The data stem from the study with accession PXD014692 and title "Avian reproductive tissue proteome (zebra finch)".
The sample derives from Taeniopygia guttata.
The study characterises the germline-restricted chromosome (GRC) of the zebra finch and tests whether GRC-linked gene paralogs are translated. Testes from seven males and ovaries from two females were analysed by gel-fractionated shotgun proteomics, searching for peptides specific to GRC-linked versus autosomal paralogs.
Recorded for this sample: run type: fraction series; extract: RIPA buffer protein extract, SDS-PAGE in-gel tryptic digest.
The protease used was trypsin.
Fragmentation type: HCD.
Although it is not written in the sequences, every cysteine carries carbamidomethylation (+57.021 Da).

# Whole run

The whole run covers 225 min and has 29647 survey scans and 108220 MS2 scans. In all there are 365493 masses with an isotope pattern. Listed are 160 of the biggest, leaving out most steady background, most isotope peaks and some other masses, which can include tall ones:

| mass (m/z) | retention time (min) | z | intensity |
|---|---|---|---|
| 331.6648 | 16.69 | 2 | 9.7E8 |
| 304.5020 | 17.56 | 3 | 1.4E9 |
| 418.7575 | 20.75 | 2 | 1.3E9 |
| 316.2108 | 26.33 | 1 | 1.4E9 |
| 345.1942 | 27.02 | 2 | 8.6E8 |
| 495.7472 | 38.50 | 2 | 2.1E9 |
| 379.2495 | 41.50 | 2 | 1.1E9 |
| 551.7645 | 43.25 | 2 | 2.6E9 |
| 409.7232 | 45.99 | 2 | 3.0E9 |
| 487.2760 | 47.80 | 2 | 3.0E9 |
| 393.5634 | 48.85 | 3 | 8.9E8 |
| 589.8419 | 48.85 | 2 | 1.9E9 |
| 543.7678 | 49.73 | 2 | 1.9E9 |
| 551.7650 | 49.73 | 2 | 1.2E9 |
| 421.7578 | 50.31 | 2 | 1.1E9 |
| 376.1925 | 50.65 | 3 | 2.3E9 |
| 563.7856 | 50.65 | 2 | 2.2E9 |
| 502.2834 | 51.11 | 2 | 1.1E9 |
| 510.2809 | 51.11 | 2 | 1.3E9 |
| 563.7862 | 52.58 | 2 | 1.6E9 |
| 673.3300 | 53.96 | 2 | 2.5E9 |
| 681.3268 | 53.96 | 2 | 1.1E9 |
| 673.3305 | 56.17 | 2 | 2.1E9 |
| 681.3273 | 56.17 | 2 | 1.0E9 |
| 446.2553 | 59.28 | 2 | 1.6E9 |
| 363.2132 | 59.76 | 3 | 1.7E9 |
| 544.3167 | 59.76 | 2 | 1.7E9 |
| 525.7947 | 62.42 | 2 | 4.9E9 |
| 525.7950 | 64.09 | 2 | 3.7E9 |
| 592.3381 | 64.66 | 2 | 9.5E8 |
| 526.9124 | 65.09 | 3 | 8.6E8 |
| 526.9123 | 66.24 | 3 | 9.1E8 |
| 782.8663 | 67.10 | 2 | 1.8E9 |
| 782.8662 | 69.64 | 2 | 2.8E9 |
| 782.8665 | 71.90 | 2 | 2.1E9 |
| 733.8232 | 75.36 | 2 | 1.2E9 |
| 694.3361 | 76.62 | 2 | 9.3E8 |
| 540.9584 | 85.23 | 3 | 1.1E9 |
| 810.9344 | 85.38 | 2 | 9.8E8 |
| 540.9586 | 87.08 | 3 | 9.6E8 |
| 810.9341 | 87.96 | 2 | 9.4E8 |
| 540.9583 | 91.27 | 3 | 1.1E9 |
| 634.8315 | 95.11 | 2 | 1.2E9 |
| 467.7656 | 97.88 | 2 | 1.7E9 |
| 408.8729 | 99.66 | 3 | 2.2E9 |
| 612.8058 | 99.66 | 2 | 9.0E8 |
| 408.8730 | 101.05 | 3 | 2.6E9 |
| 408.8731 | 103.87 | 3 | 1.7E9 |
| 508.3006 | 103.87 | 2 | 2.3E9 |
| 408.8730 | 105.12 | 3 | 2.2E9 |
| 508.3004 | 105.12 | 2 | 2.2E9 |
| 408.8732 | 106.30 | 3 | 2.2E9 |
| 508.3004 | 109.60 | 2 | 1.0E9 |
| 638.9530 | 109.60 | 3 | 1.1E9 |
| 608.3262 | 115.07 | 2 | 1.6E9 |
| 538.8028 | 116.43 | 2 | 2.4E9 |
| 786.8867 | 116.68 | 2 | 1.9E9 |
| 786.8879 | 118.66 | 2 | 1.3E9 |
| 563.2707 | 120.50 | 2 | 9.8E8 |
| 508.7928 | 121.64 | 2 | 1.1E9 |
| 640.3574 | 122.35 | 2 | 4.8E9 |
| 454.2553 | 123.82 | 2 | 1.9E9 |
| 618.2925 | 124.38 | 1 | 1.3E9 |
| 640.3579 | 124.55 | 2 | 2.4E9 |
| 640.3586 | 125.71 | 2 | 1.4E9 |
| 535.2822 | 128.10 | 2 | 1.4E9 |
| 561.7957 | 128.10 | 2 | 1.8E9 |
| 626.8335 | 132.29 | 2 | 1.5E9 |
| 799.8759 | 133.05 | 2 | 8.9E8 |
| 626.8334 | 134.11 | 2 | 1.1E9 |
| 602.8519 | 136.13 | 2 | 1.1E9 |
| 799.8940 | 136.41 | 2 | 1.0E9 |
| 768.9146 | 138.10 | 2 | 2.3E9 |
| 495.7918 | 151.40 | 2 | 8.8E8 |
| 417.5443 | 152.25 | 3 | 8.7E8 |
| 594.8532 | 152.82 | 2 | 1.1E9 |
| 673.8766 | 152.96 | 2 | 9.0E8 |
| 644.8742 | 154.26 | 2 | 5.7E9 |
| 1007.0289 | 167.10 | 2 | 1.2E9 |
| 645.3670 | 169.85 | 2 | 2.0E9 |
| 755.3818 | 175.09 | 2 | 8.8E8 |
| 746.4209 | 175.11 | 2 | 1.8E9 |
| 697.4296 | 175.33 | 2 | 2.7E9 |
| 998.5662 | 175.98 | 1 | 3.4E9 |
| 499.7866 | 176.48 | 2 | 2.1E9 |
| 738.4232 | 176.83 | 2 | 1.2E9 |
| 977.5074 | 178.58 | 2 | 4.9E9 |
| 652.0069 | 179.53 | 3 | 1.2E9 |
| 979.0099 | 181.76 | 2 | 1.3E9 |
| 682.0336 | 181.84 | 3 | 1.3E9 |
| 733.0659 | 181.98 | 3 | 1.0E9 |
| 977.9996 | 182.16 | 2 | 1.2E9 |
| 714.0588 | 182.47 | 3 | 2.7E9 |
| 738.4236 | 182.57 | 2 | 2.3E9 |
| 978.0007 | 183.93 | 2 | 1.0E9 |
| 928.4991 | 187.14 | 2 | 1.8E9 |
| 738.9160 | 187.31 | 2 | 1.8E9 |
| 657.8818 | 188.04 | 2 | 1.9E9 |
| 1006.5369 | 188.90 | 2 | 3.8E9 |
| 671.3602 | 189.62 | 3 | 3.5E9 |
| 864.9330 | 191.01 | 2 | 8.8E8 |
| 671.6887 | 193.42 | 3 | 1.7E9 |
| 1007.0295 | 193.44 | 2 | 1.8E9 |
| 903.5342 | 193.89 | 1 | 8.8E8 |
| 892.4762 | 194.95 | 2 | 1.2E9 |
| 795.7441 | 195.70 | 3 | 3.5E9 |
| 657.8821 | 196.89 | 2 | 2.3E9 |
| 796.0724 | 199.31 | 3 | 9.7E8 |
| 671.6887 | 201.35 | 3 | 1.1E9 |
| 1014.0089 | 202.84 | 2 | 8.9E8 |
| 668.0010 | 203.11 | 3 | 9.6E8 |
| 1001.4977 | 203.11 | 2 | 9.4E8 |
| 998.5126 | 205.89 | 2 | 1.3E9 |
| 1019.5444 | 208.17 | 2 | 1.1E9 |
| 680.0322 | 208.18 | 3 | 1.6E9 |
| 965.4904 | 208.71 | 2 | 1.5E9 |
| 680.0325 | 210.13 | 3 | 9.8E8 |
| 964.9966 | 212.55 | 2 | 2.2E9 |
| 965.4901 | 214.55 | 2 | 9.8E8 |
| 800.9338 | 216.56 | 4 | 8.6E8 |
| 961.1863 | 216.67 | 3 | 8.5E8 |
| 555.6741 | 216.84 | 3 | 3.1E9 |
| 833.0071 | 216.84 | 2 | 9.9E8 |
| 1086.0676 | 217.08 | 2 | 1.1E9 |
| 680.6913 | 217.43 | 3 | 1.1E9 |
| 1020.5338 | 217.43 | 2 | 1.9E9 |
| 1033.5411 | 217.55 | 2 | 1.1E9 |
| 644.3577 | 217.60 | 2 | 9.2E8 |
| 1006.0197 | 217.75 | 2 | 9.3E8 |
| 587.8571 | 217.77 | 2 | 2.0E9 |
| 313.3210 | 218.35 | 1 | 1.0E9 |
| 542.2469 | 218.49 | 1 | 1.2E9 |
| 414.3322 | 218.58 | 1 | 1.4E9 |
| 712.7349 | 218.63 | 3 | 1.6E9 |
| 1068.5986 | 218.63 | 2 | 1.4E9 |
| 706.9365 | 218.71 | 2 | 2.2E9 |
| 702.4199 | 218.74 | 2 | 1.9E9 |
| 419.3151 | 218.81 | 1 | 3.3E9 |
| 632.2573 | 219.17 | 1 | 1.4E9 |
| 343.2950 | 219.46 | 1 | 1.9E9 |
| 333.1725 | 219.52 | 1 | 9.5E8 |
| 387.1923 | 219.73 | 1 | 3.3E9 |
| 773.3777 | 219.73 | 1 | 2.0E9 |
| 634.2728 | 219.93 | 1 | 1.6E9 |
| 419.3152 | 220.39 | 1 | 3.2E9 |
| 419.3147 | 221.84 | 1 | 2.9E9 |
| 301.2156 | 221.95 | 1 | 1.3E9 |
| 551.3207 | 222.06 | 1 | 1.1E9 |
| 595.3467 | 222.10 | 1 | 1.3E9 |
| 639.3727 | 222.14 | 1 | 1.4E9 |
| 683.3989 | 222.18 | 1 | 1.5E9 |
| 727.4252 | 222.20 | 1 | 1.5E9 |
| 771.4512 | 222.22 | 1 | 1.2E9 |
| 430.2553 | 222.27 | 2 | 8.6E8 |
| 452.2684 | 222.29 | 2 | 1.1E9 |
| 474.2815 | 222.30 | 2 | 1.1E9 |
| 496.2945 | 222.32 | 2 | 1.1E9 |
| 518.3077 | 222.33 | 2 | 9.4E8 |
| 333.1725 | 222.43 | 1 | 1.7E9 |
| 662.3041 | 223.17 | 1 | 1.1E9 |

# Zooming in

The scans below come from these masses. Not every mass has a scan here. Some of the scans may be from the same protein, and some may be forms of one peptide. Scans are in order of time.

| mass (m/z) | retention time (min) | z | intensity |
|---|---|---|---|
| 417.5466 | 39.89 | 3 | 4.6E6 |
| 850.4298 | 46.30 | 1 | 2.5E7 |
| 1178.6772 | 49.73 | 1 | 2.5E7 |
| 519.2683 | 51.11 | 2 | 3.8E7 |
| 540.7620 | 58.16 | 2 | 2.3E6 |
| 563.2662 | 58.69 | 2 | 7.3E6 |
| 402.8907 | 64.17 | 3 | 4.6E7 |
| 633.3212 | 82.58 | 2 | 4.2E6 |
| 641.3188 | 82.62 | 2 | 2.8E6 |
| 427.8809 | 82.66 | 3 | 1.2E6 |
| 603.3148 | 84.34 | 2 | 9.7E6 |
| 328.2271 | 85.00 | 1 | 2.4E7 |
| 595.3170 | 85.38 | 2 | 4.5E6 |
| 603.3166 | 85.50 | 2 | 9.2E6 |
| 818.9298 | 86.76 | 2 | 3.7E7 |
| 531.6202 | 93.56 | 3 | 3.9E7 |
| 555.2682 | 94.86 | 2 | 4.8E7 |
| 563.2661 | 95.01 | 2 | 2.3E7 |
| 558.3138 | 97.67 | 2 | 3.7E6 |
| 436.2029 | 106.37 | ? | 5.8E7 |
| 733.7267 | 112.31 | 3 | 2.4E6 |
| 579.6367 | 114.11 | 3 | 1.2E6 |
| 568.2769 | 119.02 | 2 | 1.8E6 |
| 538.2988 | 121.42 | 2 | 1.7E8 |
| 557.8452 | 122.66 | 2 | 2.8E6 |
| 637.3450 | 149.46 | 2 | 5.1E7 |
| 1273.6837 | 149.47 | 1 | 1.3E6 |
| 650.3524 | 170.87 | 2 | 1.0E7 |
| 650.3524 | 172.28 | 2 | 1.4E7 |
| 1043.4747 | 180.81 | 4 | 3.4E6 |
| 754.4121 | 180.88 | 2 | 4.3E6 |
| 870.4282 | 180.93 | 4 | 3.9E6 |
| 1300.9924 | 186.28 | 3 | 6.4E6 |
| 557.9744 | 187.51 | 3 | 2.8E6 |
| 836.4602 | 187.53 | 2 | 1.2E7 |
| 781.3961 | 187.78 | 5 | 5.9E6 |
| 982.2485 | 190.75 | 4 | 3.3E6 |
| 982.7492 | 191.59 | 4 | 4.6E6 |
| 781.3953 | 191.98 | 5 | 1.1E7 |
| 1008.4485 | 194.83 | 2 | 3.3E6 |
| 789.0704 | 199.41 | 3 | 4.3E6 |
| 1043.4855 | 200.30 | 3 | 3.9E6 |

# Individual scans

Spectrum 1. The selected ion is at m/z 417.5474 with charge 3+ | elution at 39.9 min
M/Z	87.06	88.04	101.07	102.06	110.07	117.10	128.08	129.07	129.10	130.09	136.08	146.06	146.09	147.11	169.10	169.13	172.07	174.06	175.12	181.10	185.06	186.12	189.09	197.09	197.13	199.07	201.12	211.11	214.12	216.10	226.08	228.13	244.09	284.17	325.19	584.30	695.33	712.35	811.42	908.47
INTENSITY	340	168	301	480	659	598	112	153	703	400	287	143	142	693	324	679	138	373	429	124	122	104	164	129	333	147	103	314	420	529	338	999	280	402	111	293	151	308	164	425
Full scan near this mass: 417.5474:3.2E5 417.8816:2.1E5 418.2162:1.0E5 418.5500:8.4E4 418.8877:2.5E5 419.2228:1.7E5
Fragment ions:
y1 +K: 147.11
y2 +H: 284.17
y4 +NW: 584.30
y5 +Q: 712.35
y6 +V: 811.42
y7 +P: 908.47
b2 +VN: 214.12
y1-H2O: 129.10
y1-NH3: 130.09
y5-NH3: 695.33
b2-NH3: 197.09
a2: 186.12
int. PVQ: 325.19
imm N: 87.06
imm Q: 101.07
imm E: 102.06
imm H: 110.07
Match: VNEPVQNWHK - 99%

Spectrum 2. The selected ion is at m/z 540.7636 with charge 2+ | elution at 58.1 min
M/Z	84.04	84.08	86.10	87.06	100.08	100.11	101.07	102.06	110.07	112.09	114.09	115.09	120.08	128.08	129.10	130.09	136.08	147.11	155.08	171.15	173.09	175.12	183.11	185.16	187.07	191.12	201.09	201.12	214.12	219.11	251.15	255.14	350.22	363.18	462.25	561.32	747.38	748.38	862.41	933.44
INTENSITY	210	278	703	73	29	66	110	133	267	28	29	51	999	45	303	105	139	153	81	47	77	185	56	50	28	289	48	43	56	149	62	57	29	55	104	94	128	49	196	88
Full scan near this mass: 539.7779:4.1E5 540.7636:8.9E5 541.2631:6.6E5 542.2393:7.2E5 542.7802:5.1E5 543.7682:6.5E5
Fragment ions:
y1 +R: 175.12
y3 +MG: 363.18
y4 +V: 462.25
y5 +V: 561.32
y7 +GE: 747.38
y8 +D: 862.41
y9 +A: 933.44
b2 +FA: 219.11
a2: 191.12
int. AD: 187.07
imm E-H2O: 84.04
imm E: 102.06
imm R-NH3: 112.09
imm F: 120.08
Match: FADGEVVMGR - 99%

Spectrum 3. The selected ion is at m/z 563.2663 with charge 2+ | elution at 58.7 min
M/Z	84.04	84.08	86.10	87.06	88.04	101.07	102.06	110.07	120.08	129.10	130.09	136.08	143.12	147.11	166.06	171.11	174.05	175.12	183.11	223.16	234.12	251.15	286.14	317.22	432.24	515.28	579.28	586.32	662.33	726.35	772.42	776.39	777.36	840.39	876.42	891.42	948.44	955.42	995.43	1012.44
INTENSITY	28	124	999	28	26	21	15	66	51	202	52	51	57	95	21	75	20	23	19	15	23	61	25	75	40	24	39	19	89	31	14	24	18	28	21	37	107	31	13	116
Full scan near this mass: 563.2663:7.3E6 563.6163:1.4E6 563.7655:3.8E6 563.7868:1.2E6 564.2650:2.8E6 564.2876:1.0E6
Fragment ions:
y1 +K: 147.11
y3 +GL: 317.22
y4 +D: 432.24
y5 +M(+15.99): 579.28
y6 +F: 726.35
y7 +N: 840.39
y8 +D: 955.42
y9 +G: 1012.44
b2 +IG: 171.11
b3 +D: 286.14
y1-H2O: 129.10
y1-NH3: 130.09
y7-CH4SO: 776.39
y8-CH4SO: 891.42
y9-CH4SO: 948.44
a2: 143.12
imm K-NH3: 84.08
imm L/I: 86.10
imm N: 87.06
imm D: 88.04
imm F: 120.08
Match: IGDNFM(+15.99)DGLK - 99%

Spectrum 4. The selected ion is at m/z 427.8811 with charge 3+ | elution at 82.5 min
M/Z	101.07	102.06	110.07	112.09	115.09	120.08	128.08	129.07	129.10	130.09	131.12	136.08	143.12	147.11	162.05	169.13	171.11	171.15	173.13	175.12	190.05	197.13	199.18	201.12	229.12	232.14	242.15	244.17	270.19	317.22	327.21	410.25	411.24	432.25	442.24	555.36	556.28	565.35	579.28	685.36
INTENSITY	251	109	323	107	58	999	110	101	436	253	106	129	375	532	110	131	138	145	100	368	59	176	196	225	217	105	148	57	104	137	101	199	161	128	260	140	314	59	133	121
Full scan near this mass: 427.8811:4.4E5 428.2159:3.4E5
Compared with scan 3, the neutral mass is about 156.10 Da heavier. The peaks in common include that scan's y1, y3, y4 and y5. Shifted by that mass: that scan's b2 to 327.21 (b3 here), b3 to 442.24 (b4 here).
Fragment ions:
y1 +K: 147.11
y3 +GL: 317.22
y4 +D: 432.25
y5 +M(+15.99): 579.28
b2 +RI: 270.19
b3 +G: 327.21
b4 +D: 442.24
b5 +N: 556.28
y1-H2O: 129.10
y1-NH3: 130.09
imm R-NH3: 112.09
imm F: 120.08
Match: RIGDNFM(+15.99)DGLK - 99%

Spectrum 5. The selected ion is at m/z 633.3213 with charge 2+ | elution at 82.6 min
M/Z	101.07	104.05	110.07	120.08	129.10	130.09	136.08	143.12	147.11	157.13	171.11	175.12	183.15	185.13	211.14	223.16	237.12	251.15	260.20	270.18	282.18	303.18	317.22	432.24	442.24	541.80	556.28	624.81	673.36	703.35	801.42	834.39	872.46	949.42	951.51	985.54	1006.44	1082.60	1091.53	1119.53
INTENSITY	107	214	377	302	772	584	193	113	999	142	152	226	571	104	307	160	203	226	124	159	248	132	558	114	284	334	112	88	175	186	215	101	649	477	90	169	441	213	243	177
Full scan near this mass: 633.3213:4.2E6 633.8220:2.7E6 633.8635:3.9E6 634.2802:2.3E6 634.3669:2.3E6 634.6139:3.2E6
Against scan 4, this peptide measures about 15.99 Da lighter. The peaks in common include scan 4's b4, b5, y1 and y3.
Fragment ions:
y1 +K: 147.11
y2 +L: 260.20
y3 +G: 317.22
b4: 442.24
b5 +N: 556.28
b6 +F: 703.35
b7 +M: 834.39
b8 +D: 949.42
b9 +G: 1006.44
b10 +L: 1119.53
y1-H2O: 129.10
y1-NH3: 130.09
a10: 1091.53
prec-NH3++: 624.81
int. IG-CO: 143.12
int. IG: 171.11
imm M: 104.05
imm F: 120.08
Match: RIGDNFMDGLK - 99%

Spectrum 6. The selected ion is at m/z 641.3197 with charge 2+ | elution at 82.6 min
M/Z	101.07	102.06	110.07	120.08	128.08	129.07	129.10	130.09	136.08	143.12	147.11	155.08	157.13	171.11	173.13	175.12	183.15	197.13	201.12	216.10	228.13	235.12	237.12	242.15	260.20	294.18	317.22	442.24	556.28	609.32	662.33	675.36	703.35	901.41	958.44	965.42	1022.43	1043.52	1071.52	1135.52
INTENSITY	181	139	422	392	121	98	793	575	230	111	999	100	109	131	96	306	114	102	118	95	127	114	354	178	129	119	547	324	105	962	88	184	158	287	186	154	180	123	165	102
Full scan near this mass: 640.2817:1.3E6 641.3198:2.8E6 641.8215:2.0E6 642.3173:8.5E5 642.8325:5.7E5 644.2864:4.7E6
The same neutral mass as scan 4, in a different charge state and at about the same time. Shared peaks include scan 4's b4, b5, y1 and y3.
Fragment ions:
y1 +K: 147.11
y2 +L: 260.20
y3 +G: 317.22
b4: 442.24
b5 +N: 556.28
b6 +F: 703.35
b8 +M(+15.99)D: 965.42
b9 +G: 1022.43
b10 +L: 1135.52
y1-H2O: 129.10
y1-NH3: 130.09
b8-CH4SO: 901.41
b9-CH4SO: 958.44
b10-CH4SO: 1071.52
a6: 675.36
prec-CH4SO++: 609.32
imm F: 120.08
Match: RIGDNFM(+15.99)DGLK - 99%

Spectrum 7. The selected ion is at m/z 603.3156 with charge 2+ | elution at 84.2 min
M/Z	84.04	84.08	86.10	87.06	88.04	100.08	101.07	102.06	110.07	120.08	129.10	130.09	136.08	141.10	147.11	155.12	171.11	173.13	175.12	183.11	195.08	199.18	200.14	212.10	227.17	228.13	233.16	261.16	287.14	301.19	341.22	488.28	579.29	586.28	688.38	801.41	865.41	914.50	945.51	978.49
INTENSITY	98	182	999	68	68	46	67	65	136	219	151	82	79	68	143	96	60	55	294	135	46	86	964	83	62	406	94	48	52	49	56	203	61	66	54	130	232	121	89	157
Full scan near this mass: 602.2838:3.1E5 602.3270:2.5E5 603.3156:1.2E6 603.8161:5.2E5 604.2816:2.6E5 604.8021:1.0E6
Fragment ions:
y1 +K: 147.11
y2 +N: 261.16
y8: 865.41
y9 +I: 978.49
b2 +NI: 228.13
b3 +I: 341.22
y1-H2O: 129.10
y1-NH3: 130.09
y8-CH4SO: 801.41
y9-CH4SO: 914.50
a1: 87.06
a2: 200.14
int. IG: 171.11
int. II-CO: 199.18
int. II: 227.17
imm K-NH3: 84.08
imm L/I: 86.10
Match: NIIGLQ(+0.98)M(+15.99)GTNK - 25%; NIIGLQM(+15.99)GTN(+0.98)K - 10%

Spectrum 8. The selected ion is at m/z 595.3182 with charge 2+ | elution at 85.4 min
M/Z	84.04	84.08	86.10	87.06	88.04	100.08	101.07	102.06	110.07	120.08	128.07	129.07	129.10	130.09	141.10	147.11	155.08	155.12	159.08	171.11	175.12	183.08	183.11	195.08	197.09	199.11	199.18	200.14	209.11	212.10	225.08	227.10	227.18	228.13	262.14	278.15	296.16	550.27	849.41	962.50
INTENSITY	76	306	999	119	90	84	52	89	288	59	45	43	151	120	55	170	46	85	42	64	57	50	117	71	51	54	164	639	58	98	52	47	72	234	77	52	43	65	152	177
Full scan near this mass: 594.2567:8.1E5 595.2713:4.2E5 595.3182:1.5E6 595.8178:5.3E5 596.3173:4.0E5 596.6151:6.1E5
Fragment ions:
y1 +K: 147.11
y2 +N(+0.98): 262.14
y8: 849.41
y9 +I: 962.50
b2 +NI: 228.13
y1-H2O: 129.10
y1-NH3: 130.09
a1: 87.06
a2: 200.14
int. GT: 159.08
int. IG: 171.11
int. II-CO: 199.18
int. II: 227.18
imm Q-NH3: 84.04
imm K-NH3: 84.08
imm L/I: 86.10
imm Q: 101.07
Match: NIIGLQMGTN(+0.98)K - 45%; NIIGLQ(+0.98)MGTNK - 20%

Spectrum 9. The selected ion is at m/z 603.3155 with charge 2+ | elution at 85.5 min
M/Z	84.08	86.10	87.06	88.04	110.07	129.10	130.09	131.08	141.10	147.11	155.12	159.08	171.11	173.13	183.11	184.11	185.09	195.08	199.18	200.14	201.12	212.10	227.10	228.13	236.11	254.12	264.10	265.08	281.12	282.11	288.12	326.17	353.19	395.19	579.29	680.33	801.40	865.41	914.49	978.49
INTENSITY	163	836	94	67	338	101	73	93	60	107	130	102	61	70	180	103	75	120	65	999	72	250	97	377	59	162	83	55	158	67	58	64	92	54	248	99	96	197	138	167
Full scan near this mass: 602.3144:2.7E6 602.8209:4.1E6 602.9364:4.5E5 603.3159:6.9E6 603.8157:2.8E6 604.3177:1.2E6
Fragment ions:
y1 +K: 147.11
y8: 865.41
y9 +I: 978.49
b2 +NI: 228.13
y1-H2O: 129.10
y1-NH3: 130.09
y9-CH4SO: 914.49
a1: 87.06
a2: 200.14
int. GT-CO: 131.08
int. GT: 159.08
int. IG: 171.11
imm K-NH3: 84.08
imm L/I: 86.10
Match: NIIGLQ(+0.98)M(+15.99)GTNK - 25%; NIIGLQM(+15.99)GTN(+0.98)K - 20%

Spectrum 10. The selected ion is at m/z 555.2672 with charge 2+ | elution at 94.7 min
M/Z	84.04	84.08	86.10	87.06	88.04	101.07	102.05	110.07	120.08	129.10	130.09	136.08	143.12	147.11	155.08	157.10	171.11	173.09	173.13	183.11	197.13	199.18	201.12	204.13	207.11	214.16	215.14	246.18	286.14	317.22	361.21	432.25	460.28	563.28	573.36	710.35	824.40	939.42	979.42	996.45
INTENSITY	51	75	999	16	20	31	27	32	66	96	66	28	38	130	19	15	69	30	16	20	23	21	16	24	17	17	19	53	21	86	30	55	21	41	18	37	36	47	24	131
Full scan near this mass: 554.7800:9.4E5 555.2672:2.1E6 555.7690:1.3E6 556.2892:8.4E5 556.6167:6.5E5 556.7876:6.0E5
Relative to scan 3, the neutral mass is about 16.00 Da lighter. Shared peaks include that scan's b2, b3, y1, y3 and y4. Shifted by that mass: that scan's y5 to 563.28, y6 to 710.35, y7 to 824.40, y8 to 939.42, y9 to 996.45.
Fragment ions:
y1 +K: 147.11
y3 +GL: 317.22
y4 +D: 432.25
y5 +M: 563.28
y6 +F: 710.35
y7 +N: 824.40
y8 +D: 939.42
y9 +G: 996.45
b2 +IG: 171.11
b3 +D: 286.14
y1-H2O: 129.10
y1-NH3: 130.09
y9-NH3: 979.42
a2: 143.12
imm K-NH3: 84.08
imm L/I: 86.10
imm N: 87.06
imm D: 88.04
imm F: 120.08
Match: IGDNFMDGLK - 99%

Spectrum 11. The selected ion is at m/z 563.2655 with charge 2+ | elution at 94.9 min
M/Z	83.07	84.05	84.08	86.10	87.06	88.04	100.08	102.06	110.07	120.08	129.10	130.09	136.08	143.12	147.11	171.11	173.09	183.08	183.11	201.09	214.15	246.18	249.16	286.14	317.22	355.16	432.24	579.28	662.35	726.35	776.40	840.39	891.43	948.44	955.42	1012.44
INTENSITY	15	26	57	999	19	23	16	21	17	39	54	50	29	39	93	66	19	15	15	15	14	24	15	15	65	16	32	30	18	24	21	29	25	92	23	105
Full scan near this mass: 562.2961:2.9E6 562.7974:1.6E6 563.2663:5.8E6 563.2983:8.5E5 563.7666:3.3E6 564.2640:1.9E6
Same precursor as scan 3, but 36 min later. Shared peaks include scan 3's y1, y3, y4, y5, y6, y7, y8 and y9.
Fragment ions:
y1 +K: 147.11
y3 +GL: 317.22
y4 +D: 432.24
y5 +M(+15.99): 579.28
y6 +F: 726.35
y7 +N: 840.39
y8 +D: 955.42
y9 +G: 1012.44
b2 +IG: 171.11
b3 +D: 286.14
y1-H2O: 129.10
y1-NH3: 130.09
y6-CH4SO: 662.35
y6-NH3++: 355.16
y9-CH4SO: 948.44
a2: 143.12
imm K-NH3: 84.08
imm L/I: 86.10
imm N: 87.06
imm D: 88.04
imm F: 120.08
Match: IGDNFM(+15.99)DGLK - 99%

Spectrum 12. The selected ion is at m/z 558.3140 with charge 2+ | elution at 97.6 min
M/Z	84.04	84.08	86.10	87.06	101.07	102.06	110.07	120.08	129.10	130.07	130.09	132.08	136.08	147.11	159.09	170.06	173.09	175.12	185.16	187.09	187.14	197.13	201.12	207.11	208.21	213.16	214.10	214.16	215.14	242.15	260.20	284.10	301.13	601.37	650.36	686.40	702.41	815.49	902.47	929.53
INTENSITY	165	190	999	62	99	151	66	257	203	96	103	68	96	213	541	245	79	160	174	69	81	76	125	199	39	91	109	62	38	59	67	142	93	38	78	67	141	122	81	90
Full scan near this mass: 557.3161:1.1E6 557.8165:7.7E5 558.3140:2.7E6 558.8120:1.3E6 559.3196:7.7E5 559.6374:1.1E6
Fragment ions:
y1 +K: 147.11
y2 +L: 260.20
y5 +NQV: 601.37
y6 +T: 702.41
y7 +L: 815.49
y8 +N: 929.53
b2 +WN: 301.13
y1-H2O: 129.10
y1-NH3: 130.09
b2-NH3: 284.10
int. VL-CO: 185.16
int. LT-CO: 187.14
int. LT-H2O: 197.13
int. VL: 213.16
int. LT: 215.14
imm Q-NH3: 84.04
imm K-NH3: 84.08
imm L/I: 86.10
imm N: 87.06
imm Q: 101.07
imm W: 159.09
Match: WNLTNQVLK - 99%

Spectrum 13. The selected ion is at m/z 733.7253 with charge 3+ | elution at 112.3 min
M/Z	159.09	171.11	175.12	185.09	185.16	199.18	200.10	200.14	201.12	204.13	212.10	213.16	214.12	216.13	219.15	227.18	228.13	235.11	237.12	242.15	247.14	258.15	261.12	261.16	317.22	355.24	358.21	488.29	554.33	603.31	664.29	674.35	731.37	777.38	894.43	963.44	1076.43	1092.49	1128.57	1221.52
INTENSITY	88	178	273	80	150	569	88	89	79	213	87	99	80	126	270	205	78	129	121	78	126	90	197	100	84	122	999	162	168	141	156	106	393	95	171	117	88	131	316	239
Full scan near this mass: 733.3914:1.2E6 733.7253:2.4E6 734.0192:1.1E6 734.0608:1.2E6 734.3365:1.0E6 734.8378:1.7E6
Fragment ions:
y2 +GK: 204.13
y3 +G: 261.16
y4 +P: 358.21
y6 +PV: 554.33
y11: 1128.57
b2 +LI: 227.18
b3 +Q: 355.24
a2: 199.18
int. PGG: 212.10
int. AGV: 228.13
imm W: 159.09
Match: LIQAGVSWSKPEYNAPVPGGK picked at isotope +1 - 90%

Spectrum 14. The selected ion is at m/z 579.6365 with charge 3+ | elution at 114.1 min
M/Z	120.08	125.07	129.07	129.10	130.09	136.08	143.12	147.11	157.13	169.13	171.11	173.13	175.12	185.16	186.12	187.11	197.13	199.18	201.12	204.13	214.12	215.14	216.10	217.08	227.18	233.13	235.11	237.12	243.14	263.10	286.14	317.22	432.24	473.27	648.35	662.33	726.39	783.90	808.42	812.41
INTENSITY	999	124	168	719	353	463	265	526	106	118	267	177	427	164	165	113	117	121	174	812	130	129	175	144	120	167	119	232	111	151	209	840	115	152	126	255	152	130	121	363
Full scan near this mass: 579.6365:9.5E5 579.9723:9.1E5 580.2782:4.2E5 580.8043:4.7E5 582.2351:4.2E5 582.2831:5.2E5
Fragment ions:
y1 +R: 175.12
y5: 648.35
y11++: 726.39
y12++ +D: 783.90
y13++ +G: 812.41
b2 +LG: 171.11
b3 +D: 286.14
a2: 143.12
imm Y: 136.08
Match: LGDELEYIRPNVYR - 90%

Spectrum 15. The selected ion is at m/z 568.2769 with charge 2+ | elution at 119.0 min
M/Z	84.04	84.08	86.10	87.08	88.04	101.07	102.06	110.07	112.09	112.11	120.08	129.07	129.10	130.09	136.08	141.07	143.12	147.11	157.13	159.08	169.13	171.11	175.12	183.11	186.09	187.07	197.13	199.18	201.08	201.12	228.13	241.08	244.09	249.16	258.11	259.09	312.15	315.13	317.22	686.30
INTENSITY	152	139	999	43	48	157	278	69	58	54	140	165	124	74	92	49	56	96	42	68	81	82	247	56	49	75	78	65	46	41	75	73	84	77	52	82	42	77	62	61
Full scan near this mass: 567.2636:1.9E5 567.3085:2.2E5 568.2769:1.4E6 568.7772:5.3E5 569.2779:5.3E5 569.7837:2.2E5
Fragment ions:
y1 +K: 147.11
y3 +GL: 317.22
b2 +(+26.02)-IG: 197.13
b3 +D: 312.15
y1-H2O: 129.10
y1-NH3: 130.09
b6-H2O: 686.30
a1: 112.11
a2: 169.13
imm K-NH3: 84.08
imm L/I: 86.10
imm D: 88.04
imm F: 120.08
Match: (+26.02)-IGDNFMDGLK - 35%

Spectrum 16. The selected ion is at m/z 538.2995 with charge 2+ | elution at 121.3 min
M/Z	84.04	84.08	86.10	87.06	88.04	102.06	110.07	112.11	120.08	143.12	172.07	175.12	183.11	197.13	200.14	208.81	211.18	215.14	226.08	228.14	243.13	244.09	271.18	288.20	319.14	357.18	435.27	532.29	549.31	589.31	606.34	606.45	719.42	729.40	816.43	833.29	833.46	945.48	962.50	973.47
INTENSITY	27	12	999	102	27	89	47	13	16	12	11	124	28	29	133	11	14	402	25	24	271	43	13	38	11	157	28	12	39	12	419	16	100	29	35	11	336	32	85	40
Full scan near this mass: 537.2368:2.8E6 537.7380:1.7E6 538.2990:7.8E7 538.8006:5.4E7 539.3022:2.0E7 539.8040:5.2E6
Fragment ions:
y1 +R: 175.12
y2 +L: 288.20
y3 +F: 435.27
y4 +N: 549.31
y5 +G: 606.34
y6 +I: 719.42
y7 +N: 833.46
y8 +E: 962.50
b2 +LE: 243.13
b3 +N: 357.18
y2-NH3: 271.18
y4-NH3: 532.29
y5-NH3: 589.31
y7-NH3: 816.43
y8-NH3: 945.48
a2: 215.14
int. GN: 172.07
int. NI-CO: 200.14
int. EN-H2O: 226.08
int. NI: 228.14
int. EN: 244.09
int. GNF: 319.14
imm E-H2O: 84.04
imm L/I: 86.10
imm N: 87.06
imm E: 102.06
imm F: 120.08
Match: LENIGNFLR - 99%

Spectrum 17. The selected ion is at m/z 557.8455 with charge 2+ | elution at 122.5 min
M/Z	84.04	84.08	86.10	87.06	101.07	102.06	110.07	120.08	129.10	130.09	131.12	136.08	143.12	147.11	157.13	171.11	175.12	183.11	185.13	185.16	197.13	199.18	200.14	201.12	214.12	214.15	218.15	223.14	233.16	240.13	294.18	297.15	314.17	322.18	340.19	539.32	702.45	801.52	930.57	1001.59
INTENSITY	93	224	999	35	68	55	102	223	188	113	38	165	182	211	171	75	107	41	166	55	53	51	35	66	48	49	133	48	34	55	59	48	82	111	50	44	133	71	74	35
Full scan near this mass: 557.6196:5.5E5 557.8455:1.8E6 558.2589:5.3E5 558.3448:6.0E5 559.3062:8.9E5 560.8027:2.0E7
Fragment ions:
y1 +R: 175.12
y6: 702.45
y7 +V: 801.52
y8 +E: 930.57
b2 +LA: 185.13
b3 +E: 314.17
a2: 157.13
imm E-H2O: 84.04
imm L/I: 86.10
imm E: 102.06
Match: LAEVSTILLR - 99%

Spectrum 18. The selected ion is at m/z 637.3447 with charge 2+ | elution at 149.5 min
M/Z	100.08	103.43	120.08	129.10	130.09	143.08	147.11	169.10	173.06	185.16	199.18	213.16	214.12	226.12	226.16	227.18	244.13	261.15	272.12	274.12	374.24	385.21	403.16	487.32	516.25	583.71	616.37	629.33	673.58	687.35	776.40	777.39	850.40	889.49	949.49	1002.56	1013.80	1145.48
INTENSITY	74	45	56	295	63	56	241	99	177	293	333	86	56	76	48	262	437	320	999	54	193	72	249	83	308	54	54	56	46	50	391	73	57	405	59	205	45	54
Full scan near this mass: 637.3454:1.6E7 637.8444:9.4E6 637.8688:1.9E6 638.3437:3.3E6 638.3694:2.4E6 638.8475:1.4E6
Fragment ions:
y1 +K: 147.11
y2 +N: 261.15
y3 +I: 374.24
y4 +L: 487.32
y5 +E: 616.37
y6 +C: 776.40
y7 +L: 889.49
y8 +I: 1002.56
b2 +DG: 173.06
b3 +V: 272.12
b4 +I: 385.21
y1-H2O: 129.10
y1-NH3: 130.09
a3: 244.13
int. VI-CO: 185.16
int. IL-CO: 199.18
int. VI: 213.16
int. IL: 227.18
int. LC: 274.12
int. LCE: 403.16
int. ILCE: 516.25
Match: DGVILCELINK - 99%

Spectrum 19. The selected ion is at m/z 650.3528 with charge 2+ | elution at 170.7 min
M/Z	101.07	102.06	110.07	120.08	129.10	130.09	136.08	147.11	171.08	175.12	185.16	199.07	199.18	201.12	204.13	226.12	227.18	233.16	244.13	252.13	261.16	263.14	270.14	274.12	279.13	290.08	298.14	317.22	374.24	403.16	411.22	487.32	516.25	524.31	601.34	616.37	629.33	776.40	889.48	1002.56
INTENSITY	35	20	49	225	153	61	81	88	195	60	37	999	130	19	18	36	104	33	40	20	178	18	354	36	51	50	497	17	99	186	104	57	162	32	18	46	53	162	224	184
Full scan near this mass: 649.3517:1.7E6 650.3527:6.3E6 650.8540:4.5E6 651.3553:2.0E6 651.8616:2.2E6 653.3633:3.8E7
Against scan 18, the neutral mass is about 26.02 Da heavier. Shared peaks include scan 18's y1, y2, y3, y4, y5, y6, y7 and y8. Shifted by that mass: scan 18's b2 to 199.07, b3 to 298.14, b4 to 411.22.
Fragment ions:
y1 +K: 147.11
y2 +N: 261.16
y3 +I: 374.24
y4 +L: 487.32
y5 +E: 616.37
y6 +C: 776.40
y7 +L: 889.48
y8 +I: 1002.56
b2 +(+26.02)-DG: 199.07
b3 +V: 298.14
b4 +I: 411.22
b5 +L: 524.31
y1-H2O: 129.10
y1-NH3: 130.09
y2-NH3: 244.13
a2: 171.08
a3: 270.14
int. IL-CO: 199.18
int. IL: 227.18
int. LC: 274.12
int. CE: 290.08
int. LCE: 403.16
int. ILCE: 516.25
imm E: 102.06
Match: (+26.02)-DGVILCELINK - 85%

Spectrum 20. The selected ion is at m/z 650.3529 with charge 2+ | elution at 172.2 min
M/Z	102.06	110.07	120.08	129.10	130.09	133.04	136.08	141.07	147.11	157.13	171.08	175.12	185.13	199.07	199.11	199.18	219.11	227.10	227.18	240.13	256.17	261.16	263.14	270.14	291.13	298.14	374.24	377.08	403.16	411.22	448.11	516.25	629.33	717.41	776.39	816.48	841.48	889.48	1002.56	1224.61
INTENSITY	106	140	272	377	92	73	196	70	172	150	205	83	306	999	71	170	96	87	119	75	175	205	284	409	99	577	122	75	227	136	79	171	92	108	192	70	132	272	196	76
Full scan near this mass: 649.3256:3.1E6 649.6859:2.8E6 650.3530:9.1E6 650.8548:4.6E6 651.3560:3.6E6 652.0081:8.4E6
Same precursor as scan 19. The peaks in common include scan 19's b3, b4, y1, y2, y3, y6, y7 and y8.
Fragment ions:
y1 +K: 147.11
y2 +N: 261.16
y3 +I: 374.24
y6 +CEL: 776.39
y7 +L: 889.48
y8 +I: 1002.56
b2 +(+26.02)-DG: 199.07
b3 +V: 298.14
b4 +I: 411.22
y1-H2O: 129.10
y1-NH3: 130.09
a2: 171.08
a3: 270.14
int. IL-CO: 199.18
int. IL: 227.18
int. LCE: 403.16
int. ILCE: 516.25
imm E: 102.06
imm C(cam): 133.04
Match: (+26.02)-DGVILCELINK - 85%

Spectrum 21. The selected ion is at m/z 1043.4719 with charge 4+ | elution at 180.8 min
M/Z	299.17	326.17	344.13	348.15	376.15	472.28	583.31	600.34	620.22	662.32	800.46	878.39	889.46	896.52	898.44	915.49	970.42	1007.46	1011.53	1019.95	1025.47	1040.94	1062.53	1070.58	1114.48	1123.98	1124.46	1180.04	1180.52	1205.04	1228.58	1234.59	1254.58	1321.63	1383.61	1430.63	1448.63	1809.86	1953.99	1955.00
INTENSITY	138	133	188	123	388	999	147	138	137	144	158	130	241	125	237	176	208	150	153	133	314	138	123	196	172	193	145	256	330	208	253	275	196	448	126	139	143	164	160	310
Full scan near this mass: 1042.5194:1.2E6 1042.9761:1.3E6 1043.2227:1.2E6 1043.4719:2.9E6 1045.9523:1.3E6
Fragment ions:
y4: 472.28
y5 +Q: 600.34
y7 +SI: 800.46
y8 +D: 915.49
y9 +F: 1062.53
y11 +GD: 1234.59
y12 +S: 1321.63
y16: 1809.86
b17++: 878.39
b21++: 1123.98
b22++ +L: 1180.52
y5-NH3: 583.31
y8-NH3: 898.44
int. LPD: 326.17
int. PDY: 376.15
Match: ACADGGAN(+0.98)HLYHITEGSQESFLPDYISGDFDSIQPEVK picked at isotope +2 - 75%; ACADGGANHLYHITEGSQ(+0.98)ESFLPDYISGDFDSIQPEVK picked at isotope +2 - 15%

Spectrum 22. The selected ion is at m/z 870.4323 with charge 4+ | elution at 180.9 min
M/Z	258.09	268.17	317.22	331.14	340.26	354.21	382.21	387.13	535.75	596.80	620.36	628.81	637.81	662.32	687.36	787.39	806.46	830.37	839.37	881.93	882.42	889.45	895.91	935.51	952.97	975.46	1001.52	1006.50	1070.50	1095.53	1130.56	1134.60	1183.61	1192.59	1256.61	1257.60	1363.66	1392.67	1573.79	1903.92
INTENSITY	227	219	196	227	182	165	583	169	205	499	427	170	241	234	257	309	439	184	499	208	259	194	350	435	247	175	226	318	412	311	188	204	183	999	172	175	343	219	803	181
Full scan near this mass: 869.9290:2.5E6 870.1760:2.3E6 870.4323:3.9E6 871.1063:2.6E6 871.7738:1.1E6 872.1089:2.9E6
Fragment ions:
y3 +GLK: 317.22
y6 +TTT: 620.36
y8 +SV: 806.46
y9 +E: 935.51
y10 +C: 1095.53
y11 +P: 1192.59
y11++: 596.80
y13 +GN: 1363.66
y15 +PI: 1573.79
y15++: 787.39
b9: 1001.52
b10 +E: 1130.56
b12++ +GS: 637.81
b15++ +WCG: 839.37
b16++ +L: 895.91
b17 +I: 1903.92
b12-H2O: 1256.61
b12-H2O++: 628.81
b15-H2O++: 830.37
int. PC: 258.09
int. PIG: 268.17
int. GSW: 331.14
int. PIGN: 382.21
int. PCE: 387.13
b12-H2O M+1: 1257.60
Match: HQLHVDTGLEGSWCGLIPIGNPCESVTTTGLK picked at isotope +2 - 90%

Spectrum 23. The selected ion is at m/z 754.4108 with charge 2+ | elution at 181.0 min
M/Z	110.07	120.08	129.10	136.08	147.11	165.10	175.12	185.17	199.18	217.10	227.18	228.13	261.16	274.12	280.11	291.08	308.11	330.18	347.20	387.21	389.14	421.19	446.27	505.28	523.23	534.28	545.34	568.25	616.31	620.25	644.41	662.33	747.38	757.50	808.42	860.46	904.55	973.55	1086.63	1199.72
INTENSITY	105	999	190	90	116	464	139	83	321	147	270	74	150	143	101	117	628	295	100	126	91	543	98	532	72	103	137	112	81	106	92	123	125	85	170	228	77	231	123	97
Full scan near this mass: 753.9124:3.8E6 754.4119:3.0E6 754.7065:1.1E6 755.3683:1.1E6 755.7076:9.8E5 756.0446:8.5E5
Fragment ions:
y1 +K: 147.11
y2 +N: 261.16
y4 +PF: 505.28
y6 +NQ: 747.38
y7 +L: 860.46
y8 +I: 973.55
y9 +L: 1086.63
y10 +L: 1199.72
b2 +FC: 308.11
b3 +L: 421.19
b4 +L: 534.28
y1-H2O: 129.10
y5-NH3: 616.31
a2: 280.11
int. LL-CO: 199.18
int. LL: 227.18
int. LN: 228.13
int. CL: 274.12
int. CLL: 387.21
imm F: 120.08
Match: FCLLILNQPFNK picked at isotope +1 - 99%

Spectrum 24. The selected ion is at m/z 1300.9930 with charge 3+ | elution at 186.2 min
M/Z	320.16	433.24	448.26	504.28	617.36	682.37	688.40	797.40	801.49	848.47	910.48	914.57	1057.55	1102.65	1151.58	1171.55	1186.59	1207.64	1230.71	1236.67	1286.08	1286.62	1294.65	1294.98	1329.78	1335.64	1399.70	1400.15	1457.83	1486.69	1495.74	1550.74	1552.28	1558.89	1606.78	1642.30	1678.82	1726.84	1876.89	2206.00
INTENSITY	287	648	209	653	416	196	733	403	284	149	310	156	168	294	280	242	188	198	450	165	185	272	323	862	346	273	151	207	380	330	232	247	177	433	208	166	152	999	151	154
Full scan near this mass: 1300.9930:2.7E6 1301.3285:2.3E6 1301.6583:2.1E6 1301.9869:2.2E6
Fragment ions:
y4: 433.24
y5 +A: 504.28
y6 +L: 617.36
y7 +A: 688.40
y8 +I: 801.49
y9 +L: 914.57
y11 +ST: 1102.65
y12 +Q: 1230.71
y13 +V: 1329.78
y14 +Q: 1457.83
y15 +T: 1558.89
y16++ +H: 848.47
y22++: 1207.64
y27++: 1495.74
y28++ +I: 1552.28
y31++ +PHD: 1726.84
b3 +YGV: 320.16
b4 +K: 448.26
b6 +PH: 682.37
b7 +D: 797.40
b8 +I: 910.48
b9 +F: 1057.55
b10 +E: 1186.59
b13 +AND: 1486.69
b20++: 1171.55
b23++ +TQV: 1335.64
b28++: 1606.78
b29++ +A: 1642.30
prec-H2O+++: 1294.65
prec-NH3+++: 1294.98
Match: YGVKPHDIFEANDLFENTNHTQVQSTLIALASQAK picked at isotope +1 - 99%

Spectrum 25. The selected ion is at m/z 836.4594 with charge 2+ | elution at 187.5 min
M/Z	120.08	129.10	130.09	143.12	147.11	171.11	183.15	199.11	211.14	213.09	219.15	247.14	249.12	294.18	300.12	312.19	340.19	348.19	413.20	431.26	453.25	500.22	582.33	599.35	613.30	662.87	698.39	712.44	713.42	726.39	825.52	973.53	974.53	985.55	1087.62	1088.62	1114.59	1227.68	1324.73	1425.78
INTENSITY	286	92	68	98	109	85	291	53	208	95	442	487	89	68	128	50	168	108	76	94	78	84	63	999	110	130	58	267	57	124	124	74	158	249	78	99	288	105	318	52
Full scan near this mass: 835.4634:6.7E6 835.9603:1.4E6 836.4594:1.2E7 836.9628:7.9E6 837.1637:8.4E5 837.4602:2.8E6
Fragment ions:
y1 +K: 147.11
y4 +GNL: 431.26
y6 +PA: 599.35
y7 +L: 712.44
y8 +L: 825.52
y9 +C: 985.55
y10 +E: 1114.59
y11 +L: 1227.68
y12 +P: 1324.73
y12++: 662.87
y13 +T: 1425.78
b2 +VF: 247.14
b3 +T: 348.19
y1-H2O: 129.10
y1-NH3: 130.09
y6-NH3: 582.33
a2: 219.15
int. TP-CO: 171.11
int. PL-CO: 183.15
int. TP: 199.11
int. PL: 211.14
int. FT: 249.12
int. TPL-H2O: 294.18
int. TPL: 312.19
int. PAGNL: 453.25
int. PLEC: 500.22
int. PLECL: 613.30
int. PLECLL: 726.39
imm F: 120.08
Match: VFTPLECLLPAGNLK - 99%

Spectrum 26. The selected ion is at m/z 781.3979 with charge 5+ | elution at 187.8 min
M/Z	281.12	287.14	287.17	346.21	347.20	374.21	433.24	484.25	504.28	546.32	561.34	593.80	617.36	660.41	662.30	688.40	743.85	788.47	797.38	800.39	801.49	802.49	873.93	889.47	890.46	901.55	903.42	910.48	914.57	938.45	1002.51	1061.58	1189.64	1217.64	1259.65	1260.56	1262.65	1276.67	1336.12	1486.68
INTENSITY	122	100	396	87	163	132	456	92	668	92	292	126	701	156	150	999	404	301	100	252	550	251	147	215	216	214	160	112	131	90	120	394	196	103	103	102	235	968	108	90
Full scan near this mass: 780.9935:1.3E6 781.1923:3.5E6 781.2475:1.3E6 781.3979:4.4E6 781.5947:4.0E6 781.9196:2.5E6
Fragment ions:
y3 +QAK: 346.21
y4 +S: 433.24
y5 +A: 504.28
y6 +L: 617.36
y7 +A: 688.40
y9 +LI: 914.57
b8: 910.48
b10++ +FE: 593.80
b13++ +AND: 743.85
b14++ +L: 800.39
b15++ +F: 873.93
b16++ +E: 938.45
int. ASQ: 287.14
Match: YGVKPHDIFEANDLFENTNHTQVQSTLIALASQAK picked at isotope +3 - 40%; YGVKPHDIFEANDLFENTN(+0.98)HTQVQSTLIALASQAK picked at isotope +2 - 25%; YGVKPHDIFEANDLFEN(+0.98)TNHTQVQSTLIALASQAK picked at isotope +2 - 15%; YGVKPHDIFEANDLFENTNHTQ(+0.98)VQSTLIALASQAK picked at isotope +2 - 5%

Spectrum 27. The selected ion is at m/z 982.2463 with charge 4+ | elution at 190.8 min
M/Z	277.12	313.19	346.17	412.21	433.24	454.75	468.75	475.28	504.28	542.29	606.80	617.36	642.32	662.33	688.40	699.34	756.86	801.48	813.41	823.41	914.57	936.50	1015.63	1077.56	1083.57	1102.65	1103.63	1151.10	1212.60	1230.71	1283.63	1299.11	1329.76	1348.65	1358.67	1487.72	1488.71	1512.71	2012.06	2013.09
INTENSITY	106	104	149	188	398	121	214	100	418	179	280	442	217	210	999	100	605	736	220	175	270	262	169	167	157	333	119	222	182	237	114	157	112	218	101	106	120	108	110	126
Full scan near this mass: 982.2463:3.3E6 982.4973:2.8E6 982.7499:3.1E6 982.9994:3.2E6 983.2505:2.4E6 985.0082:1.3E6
Fragment ions:
y4: 433.24
y5 +A: 504.28
y6 +L: 617.36
y7 +A: 688.40
y8 +I: 801.48
y9 +L: 914.57
y10 +T: 1015.63
y11 +S: 1102.65
y12 +Q: 1230.71
y13 +V: 1329.76
y20++: 1077.56
y21++ +F: 1151.10
b3 +(+26.02)-YGV: 346.17
b7: 823.41
b7++: 412.21
b8 +I: 936.50
b8++: 468.75
b9 +F: 1083.57
b9++: 542.29
b10 +E: 1212.60
b10++: 606.80
b11 +A: 1283.63
b11++: 642.32
b12++ +N: 699.34
b13 +D: 1512.71
b13++: 756.86
b14++ +L: 813.41
b22++: 1299.11
b23++ +V: 1348.65
int. FE: 277.12
Match: (+26.02)-YGVKPHDIFEANDLFENTNHTQVQSTLIALASQAK - 80%

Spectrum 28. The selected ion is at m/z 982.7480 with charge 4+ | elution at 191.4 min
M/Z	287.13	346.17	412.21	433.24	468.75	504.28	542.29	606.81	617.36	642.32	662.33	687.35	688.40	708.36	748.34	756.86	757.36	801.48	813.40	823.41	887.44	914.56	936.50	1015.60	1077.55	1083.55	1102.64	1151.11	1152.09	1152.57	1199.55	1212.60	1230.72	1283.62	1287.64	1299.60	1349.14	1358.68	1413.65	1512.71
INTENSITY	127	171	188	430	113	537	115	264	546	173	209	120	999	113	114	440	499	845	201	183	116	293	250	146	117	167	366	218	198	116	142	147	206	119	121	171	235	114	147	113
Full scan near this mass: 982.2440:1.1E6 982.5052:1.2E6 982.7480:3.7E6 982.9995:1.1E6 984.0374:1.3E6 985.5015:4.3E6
Fragment ions:
y4: 433.24
y5 +A: 504.28
y6 +L: 617.36
y7 +A: 688.40
y8 +I: 801.48
y9 +L: 914.56
y10 +T: 1015.60
y11 +S: 1102.64
y20++: 1077.55
b24++: 1413.65
int. ASQ: 287.13
Match: (+27.99)-YGVKPHDIFEANDLFENTNHTQVQSTLIALASQAK - 15%; YGVK(+27.99)PHDIFEANDLFENTNHTQVQSTLIALASQAK - 15%

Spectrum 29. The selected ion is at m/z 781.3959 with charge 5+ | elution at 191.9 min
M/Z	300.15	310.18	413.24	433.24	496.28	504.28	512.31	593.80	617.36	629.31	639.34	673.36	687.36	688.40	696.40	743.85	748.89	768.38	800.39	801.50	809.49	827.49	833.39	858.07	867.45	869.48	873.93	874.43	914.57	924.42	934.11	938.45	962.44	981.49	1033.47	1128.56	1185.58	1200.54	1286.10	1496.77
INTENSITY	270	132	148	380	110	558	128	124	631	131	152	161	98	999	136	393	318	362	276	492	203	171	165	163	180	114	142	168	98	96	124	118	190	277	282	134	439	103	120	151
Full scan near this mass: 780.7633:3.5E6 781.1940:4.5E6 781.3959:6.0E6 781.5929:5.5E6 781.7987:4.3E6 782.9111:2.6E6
Fragment ions:
y4: 433.24
y5 +A: 504.28
y6 +L: 617.36
y7 +A: 688.40
y9 +LI: 914.57
b10++: 593.80
b11++ +A: 629.31
b13++ +ND: 743.85
b14++ +L: 800.39
b15++ +F: 873.93
b16++ +E: 938.45
b22++: 1286.10
b15++ M+1: 874.43
Match: YGVKPHDIFEANDLFENTNHTQVQSTLIALASQAK picked at isotope +3 - 60%; YGVKPHDIFEANDLFENTNHTQVQ(+0.98)STLIALASQAK picked at isotope +2 - 15%; YGVKPHDIFEANDLFENTN(+0.98)HTQVQSTLIALASQAK picked at isotope +2 - 10%; YGVKPHDIFEANDLFEN(+0.98)TNHTQVQSTLIALASQAK picked at isotope +2 - 5%

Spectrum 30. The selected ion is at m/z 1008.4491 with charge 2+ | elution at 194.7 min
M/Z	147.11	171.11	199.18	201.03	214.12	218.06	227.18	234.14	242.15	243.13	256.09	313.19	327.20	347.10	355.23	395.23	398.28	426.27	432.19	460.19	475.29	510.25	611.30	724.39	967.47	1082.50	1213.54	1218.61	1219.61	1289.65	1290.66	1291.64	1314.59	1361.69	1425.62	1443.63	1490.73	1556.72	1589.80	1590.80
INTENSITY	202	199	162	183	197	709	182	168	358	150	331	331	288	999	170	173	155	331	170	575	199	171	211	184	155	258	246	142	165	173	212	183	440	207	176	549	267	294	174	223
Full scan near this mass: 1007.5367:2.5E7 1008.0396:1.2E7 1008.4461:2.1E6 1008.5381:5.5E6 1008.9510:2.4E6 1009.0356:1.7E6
Fragment ions:
y1 +K: 147.11
y3 +FT: 395.23
y4 +D: 510.25
y5 +T: 611.30
y6 +L: 724.39
y8 +QD: 967.47
y9 +D: 1082.50
y10 +M: 1213.54
y11 +T: 1314.59
y12 +E: 1443.63
y13 +I: 1556.72
b2 +GC: 218.06
b3 +E: 347.10
b4 +L: 460.19
y12-H2O: 1425.62
a4: 432.19
int. LI-CO: 199.18
int. LI: 227.18
Match: GCELIETMDQDLTDFTK - 99%

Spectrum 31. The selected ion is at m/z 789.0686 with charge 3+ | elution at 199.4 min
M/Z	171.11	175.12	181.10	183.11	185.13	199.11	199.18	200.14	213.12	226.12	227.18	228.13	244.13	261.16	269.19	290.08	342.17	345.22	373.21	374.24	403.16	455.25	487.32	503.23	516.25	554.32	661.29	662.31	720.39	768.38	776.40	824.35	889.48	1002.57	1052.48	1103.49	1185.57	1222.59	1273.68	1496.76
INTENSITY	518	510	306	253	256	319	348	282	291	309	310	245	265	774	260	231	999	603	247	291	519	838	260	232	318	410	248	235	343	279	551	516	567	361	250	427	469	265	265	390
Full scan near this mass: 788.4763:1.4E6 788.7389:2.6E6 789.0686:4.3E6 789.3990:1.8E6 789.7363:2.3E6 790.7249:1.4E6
Fragment ions:
y2 +NK: 261.16
y3 +I: 374.24
y4 +L: 487.32
y6 +CE: 776.40
y7 +L: 889.48
y8 +I: 1002.57
y11 +DGV: 1273.68
b2 +IG: 171.11
y2-NH3: 244.13
int. LCE: 403.16
int. ILCE: 516.25
Match: IGDNFMDGLKDGVILCELINK picked at isotope +1 - 80%; IGDN(+0.98)FMDGLKDGVILCELINK - 10%

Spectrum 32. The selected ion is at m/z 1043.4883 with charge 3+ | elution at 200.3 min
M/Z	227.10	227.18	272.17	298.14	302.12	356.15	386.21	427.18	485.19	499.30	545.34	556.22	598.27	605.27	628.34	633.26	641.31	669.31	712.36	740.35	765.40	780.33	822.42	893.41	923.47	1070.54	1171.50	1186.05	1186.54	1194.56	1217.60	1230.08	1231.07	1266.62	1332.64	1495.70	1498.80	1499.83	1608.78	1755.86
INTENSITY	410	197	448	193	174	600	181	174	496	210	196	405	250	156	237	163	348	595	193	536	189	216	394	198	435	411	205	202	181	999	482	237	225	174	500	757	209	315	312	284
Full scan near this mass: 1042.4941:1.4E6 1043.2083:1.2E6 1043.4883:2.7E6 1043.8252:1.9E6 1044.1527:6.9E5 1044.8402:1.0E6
Fragment ions:
y2 +PR: 272.17
y3 +N: 386.21
y4 +L: 499.30
y5 +E: 628.34
y6 +H: 765.40
y7 +G: 822.42
y8 +T: 923.47
y9 +F: 1070.54
y10 +F: 1217.60
y11 +D: 1332.64
y12 +Y: 1495.70
y13 +I: 1608.78
y14 +F: 1755.86
y21++: 1194.56
y22++ +A: 1230.08
b3 +APE: 298.14
b4 +E: 427.18
b5 +E: 556.22
b6 +L: 669.31
b7 +A: 740.35
y21-NH3++: 1186.05
a6: 641.31
int. PE: 227.10
int. PEE: 356.15
int. PEEE: 485.19
int. PEEEL: 598.27
Match: APEEELAPGGNSGYFIYDFFTGHELNPR picked at isotope +1 - 99%

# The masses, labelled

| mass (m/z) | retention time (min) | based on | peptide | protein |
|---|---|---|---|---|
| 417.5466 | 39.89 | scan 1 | VNEPVQNWHK | CNN1 |
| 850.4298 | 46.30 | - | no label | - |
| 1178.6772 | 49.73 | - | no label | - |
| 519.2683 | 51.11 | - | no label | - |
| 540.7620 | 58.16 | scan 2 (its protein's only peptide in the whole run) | FADGEVVMGR | LBR (rests on one peptide) |
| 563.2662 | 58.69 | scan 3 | IGDNFM(+15.99)DGLK | CNN1 |
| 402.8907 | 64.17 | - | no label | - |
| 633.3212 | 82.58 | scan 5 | RIGDNFMDGLK | CNN1 |
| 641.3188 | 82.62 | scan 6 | RIGDNFM(+15.99)DGLK | CNN1 |
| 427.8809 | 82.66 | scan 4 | RIGDNFM(+15.99)DGLK | CNN1 |
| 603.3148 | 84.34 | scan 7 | NIIGLQ(+0.98)M(+15.99)GTNK (only a guess) | CNN1, if the peptide is right |
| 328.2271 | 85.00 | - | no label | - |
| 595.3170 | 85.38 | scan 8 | NIIGLQMGTN(+0.98)K (only a guess) | CNN1, if the peptide is right |
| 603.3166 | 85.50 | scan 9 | NIIGLQ(+0.98)M(+15.99)GTNK (only a guess) | CNN1, if the peptide is right |
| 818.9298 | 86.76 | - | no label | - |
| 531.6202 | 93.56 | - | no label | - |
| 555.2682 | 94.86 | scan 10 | IGDNFMDGLK | CNN1 |
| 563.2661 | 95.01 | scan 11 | IGDNFM(+15.99)DGLK | CNN1 |
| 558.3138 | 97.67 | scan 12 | WNLTNQVLK | TPK1 |
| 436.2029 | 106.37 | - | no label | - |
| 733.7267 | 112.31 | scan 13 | LIQAGVSWSKPEYNAPVPGGK picked at isotope +1 | BOK |
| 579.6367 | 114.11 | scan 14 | LGDELEYIRPNVYR | BOK |
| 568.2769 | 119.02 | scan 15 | (+26.02)-IGDNFMDGLK (only a guess) | CNN1, if the peptide is right |
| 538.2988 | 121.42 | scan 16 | LENIGNFLR | CNN1 |
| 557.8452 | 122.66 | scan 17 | LAEVSTILLR | BOK |
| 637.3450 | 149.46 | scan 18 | DGVILCELINK | CNN1 |
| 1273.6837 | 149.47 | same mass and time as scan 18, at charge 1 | DGVILCELINK | CNN1 |
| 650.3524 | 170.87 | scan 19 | (+26.02)-DGVILCELINK | CNN1 |
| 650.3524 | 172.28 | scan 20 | (+26.02)-DGVILCELINK | CNN1 |
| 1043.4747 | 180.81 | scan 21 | ACADGGAN(+0.98)HLYHITEGSQESFLPDYISGDFDSIQPEVK picked at isotope +2 (uncertain) | TPK1 |
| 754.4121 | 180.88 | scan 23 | FCLLILNQPFNK picked at isotope +1 | TPK1 |
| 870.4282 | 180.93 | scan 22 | HQLHVDTGLEGSWCGLIPIGNPCESVTTTGLK picked at isotope +2 | TPK1 |
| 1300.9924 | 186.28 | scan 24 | YGVKPHDIFEANDLFENTNHTQVQSTLIALASQAK picked at isotope +1 | CNN1 |
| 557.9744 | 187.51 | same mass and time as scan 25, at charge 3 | VFTPLECLLPAGNLK | TPK1 |
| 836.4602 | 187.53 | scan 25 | VFTPLECLLPAGNLK | TPK1 |
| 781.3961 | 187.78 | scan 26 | YGVKPHDIFEANDLFENTNHTQVQSTLIALASQAK picked at isotope +3 (uncertain) | CNN1 |
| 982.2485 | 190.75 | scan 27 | (+26.02)-YGVKPHDIFEANDLFENTNHTQVQSTLIALASQAK (uncertain) | CNN1, if the peptide is right |
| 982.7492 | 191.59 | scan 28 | (+27.99)-YGVKPHDIFEANDLFENTNHTQVQSTLIALASQAK (only a guess) | CNN1, if the peptide is right |
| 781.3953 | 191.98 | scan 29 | YGVKPHDIFEANDLFENTNHTQVQSTLIALASQAK picked at isotope +3 (uncertain) | CNN1 |
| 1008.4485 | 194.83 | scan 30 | GCELIETMDQDLTDFTK | TPK1 |
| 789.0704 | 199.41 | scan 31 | IGDNFMDGLKDGVILCELINK picked at isotope +1 (uncertain) | CNN1 |
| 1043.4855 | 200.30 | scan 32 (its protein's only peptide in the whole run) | APEEELAPGGNSGYFIYDFFTGHELNPR picked at isotope +1 | LBR (rests on one peptide) |

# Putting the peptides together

- Scans 1, 3, 4, 5, 6, 10, 11, 16, 18, 19, 20, 24, 26, 29 and 31: 7 peptides of Calponin (CNN1, A0A674GBG6). These scans cover residues 45-66, 75-93 and 98-132 of its 294 residues. Scans 7, 8, 9, 15, 27 and 28 may belong here too.
- Scans 2 and 32: 2 peptides of Delta(14)-sterol reductase LBR (LBR, H0Z0X1). These scans cover residues 84-93 and 420-447 of its 685 residues.
- Scans 12, 21, 22, 23, 25 and 30: 6 peptides of Thiamine pyrophosphokinase (TPK1, A0A674HMC1). These scans cover residues 4-30, 44-81, 88-104 and 171-211 of its 244 residues.
- Scans 13, 14 and 17: 3 peptides of BCL2 family apoptosis regulator BOK (BOK, A0A674HBJ4). These scans cover residues 43-87 of its 389 residues.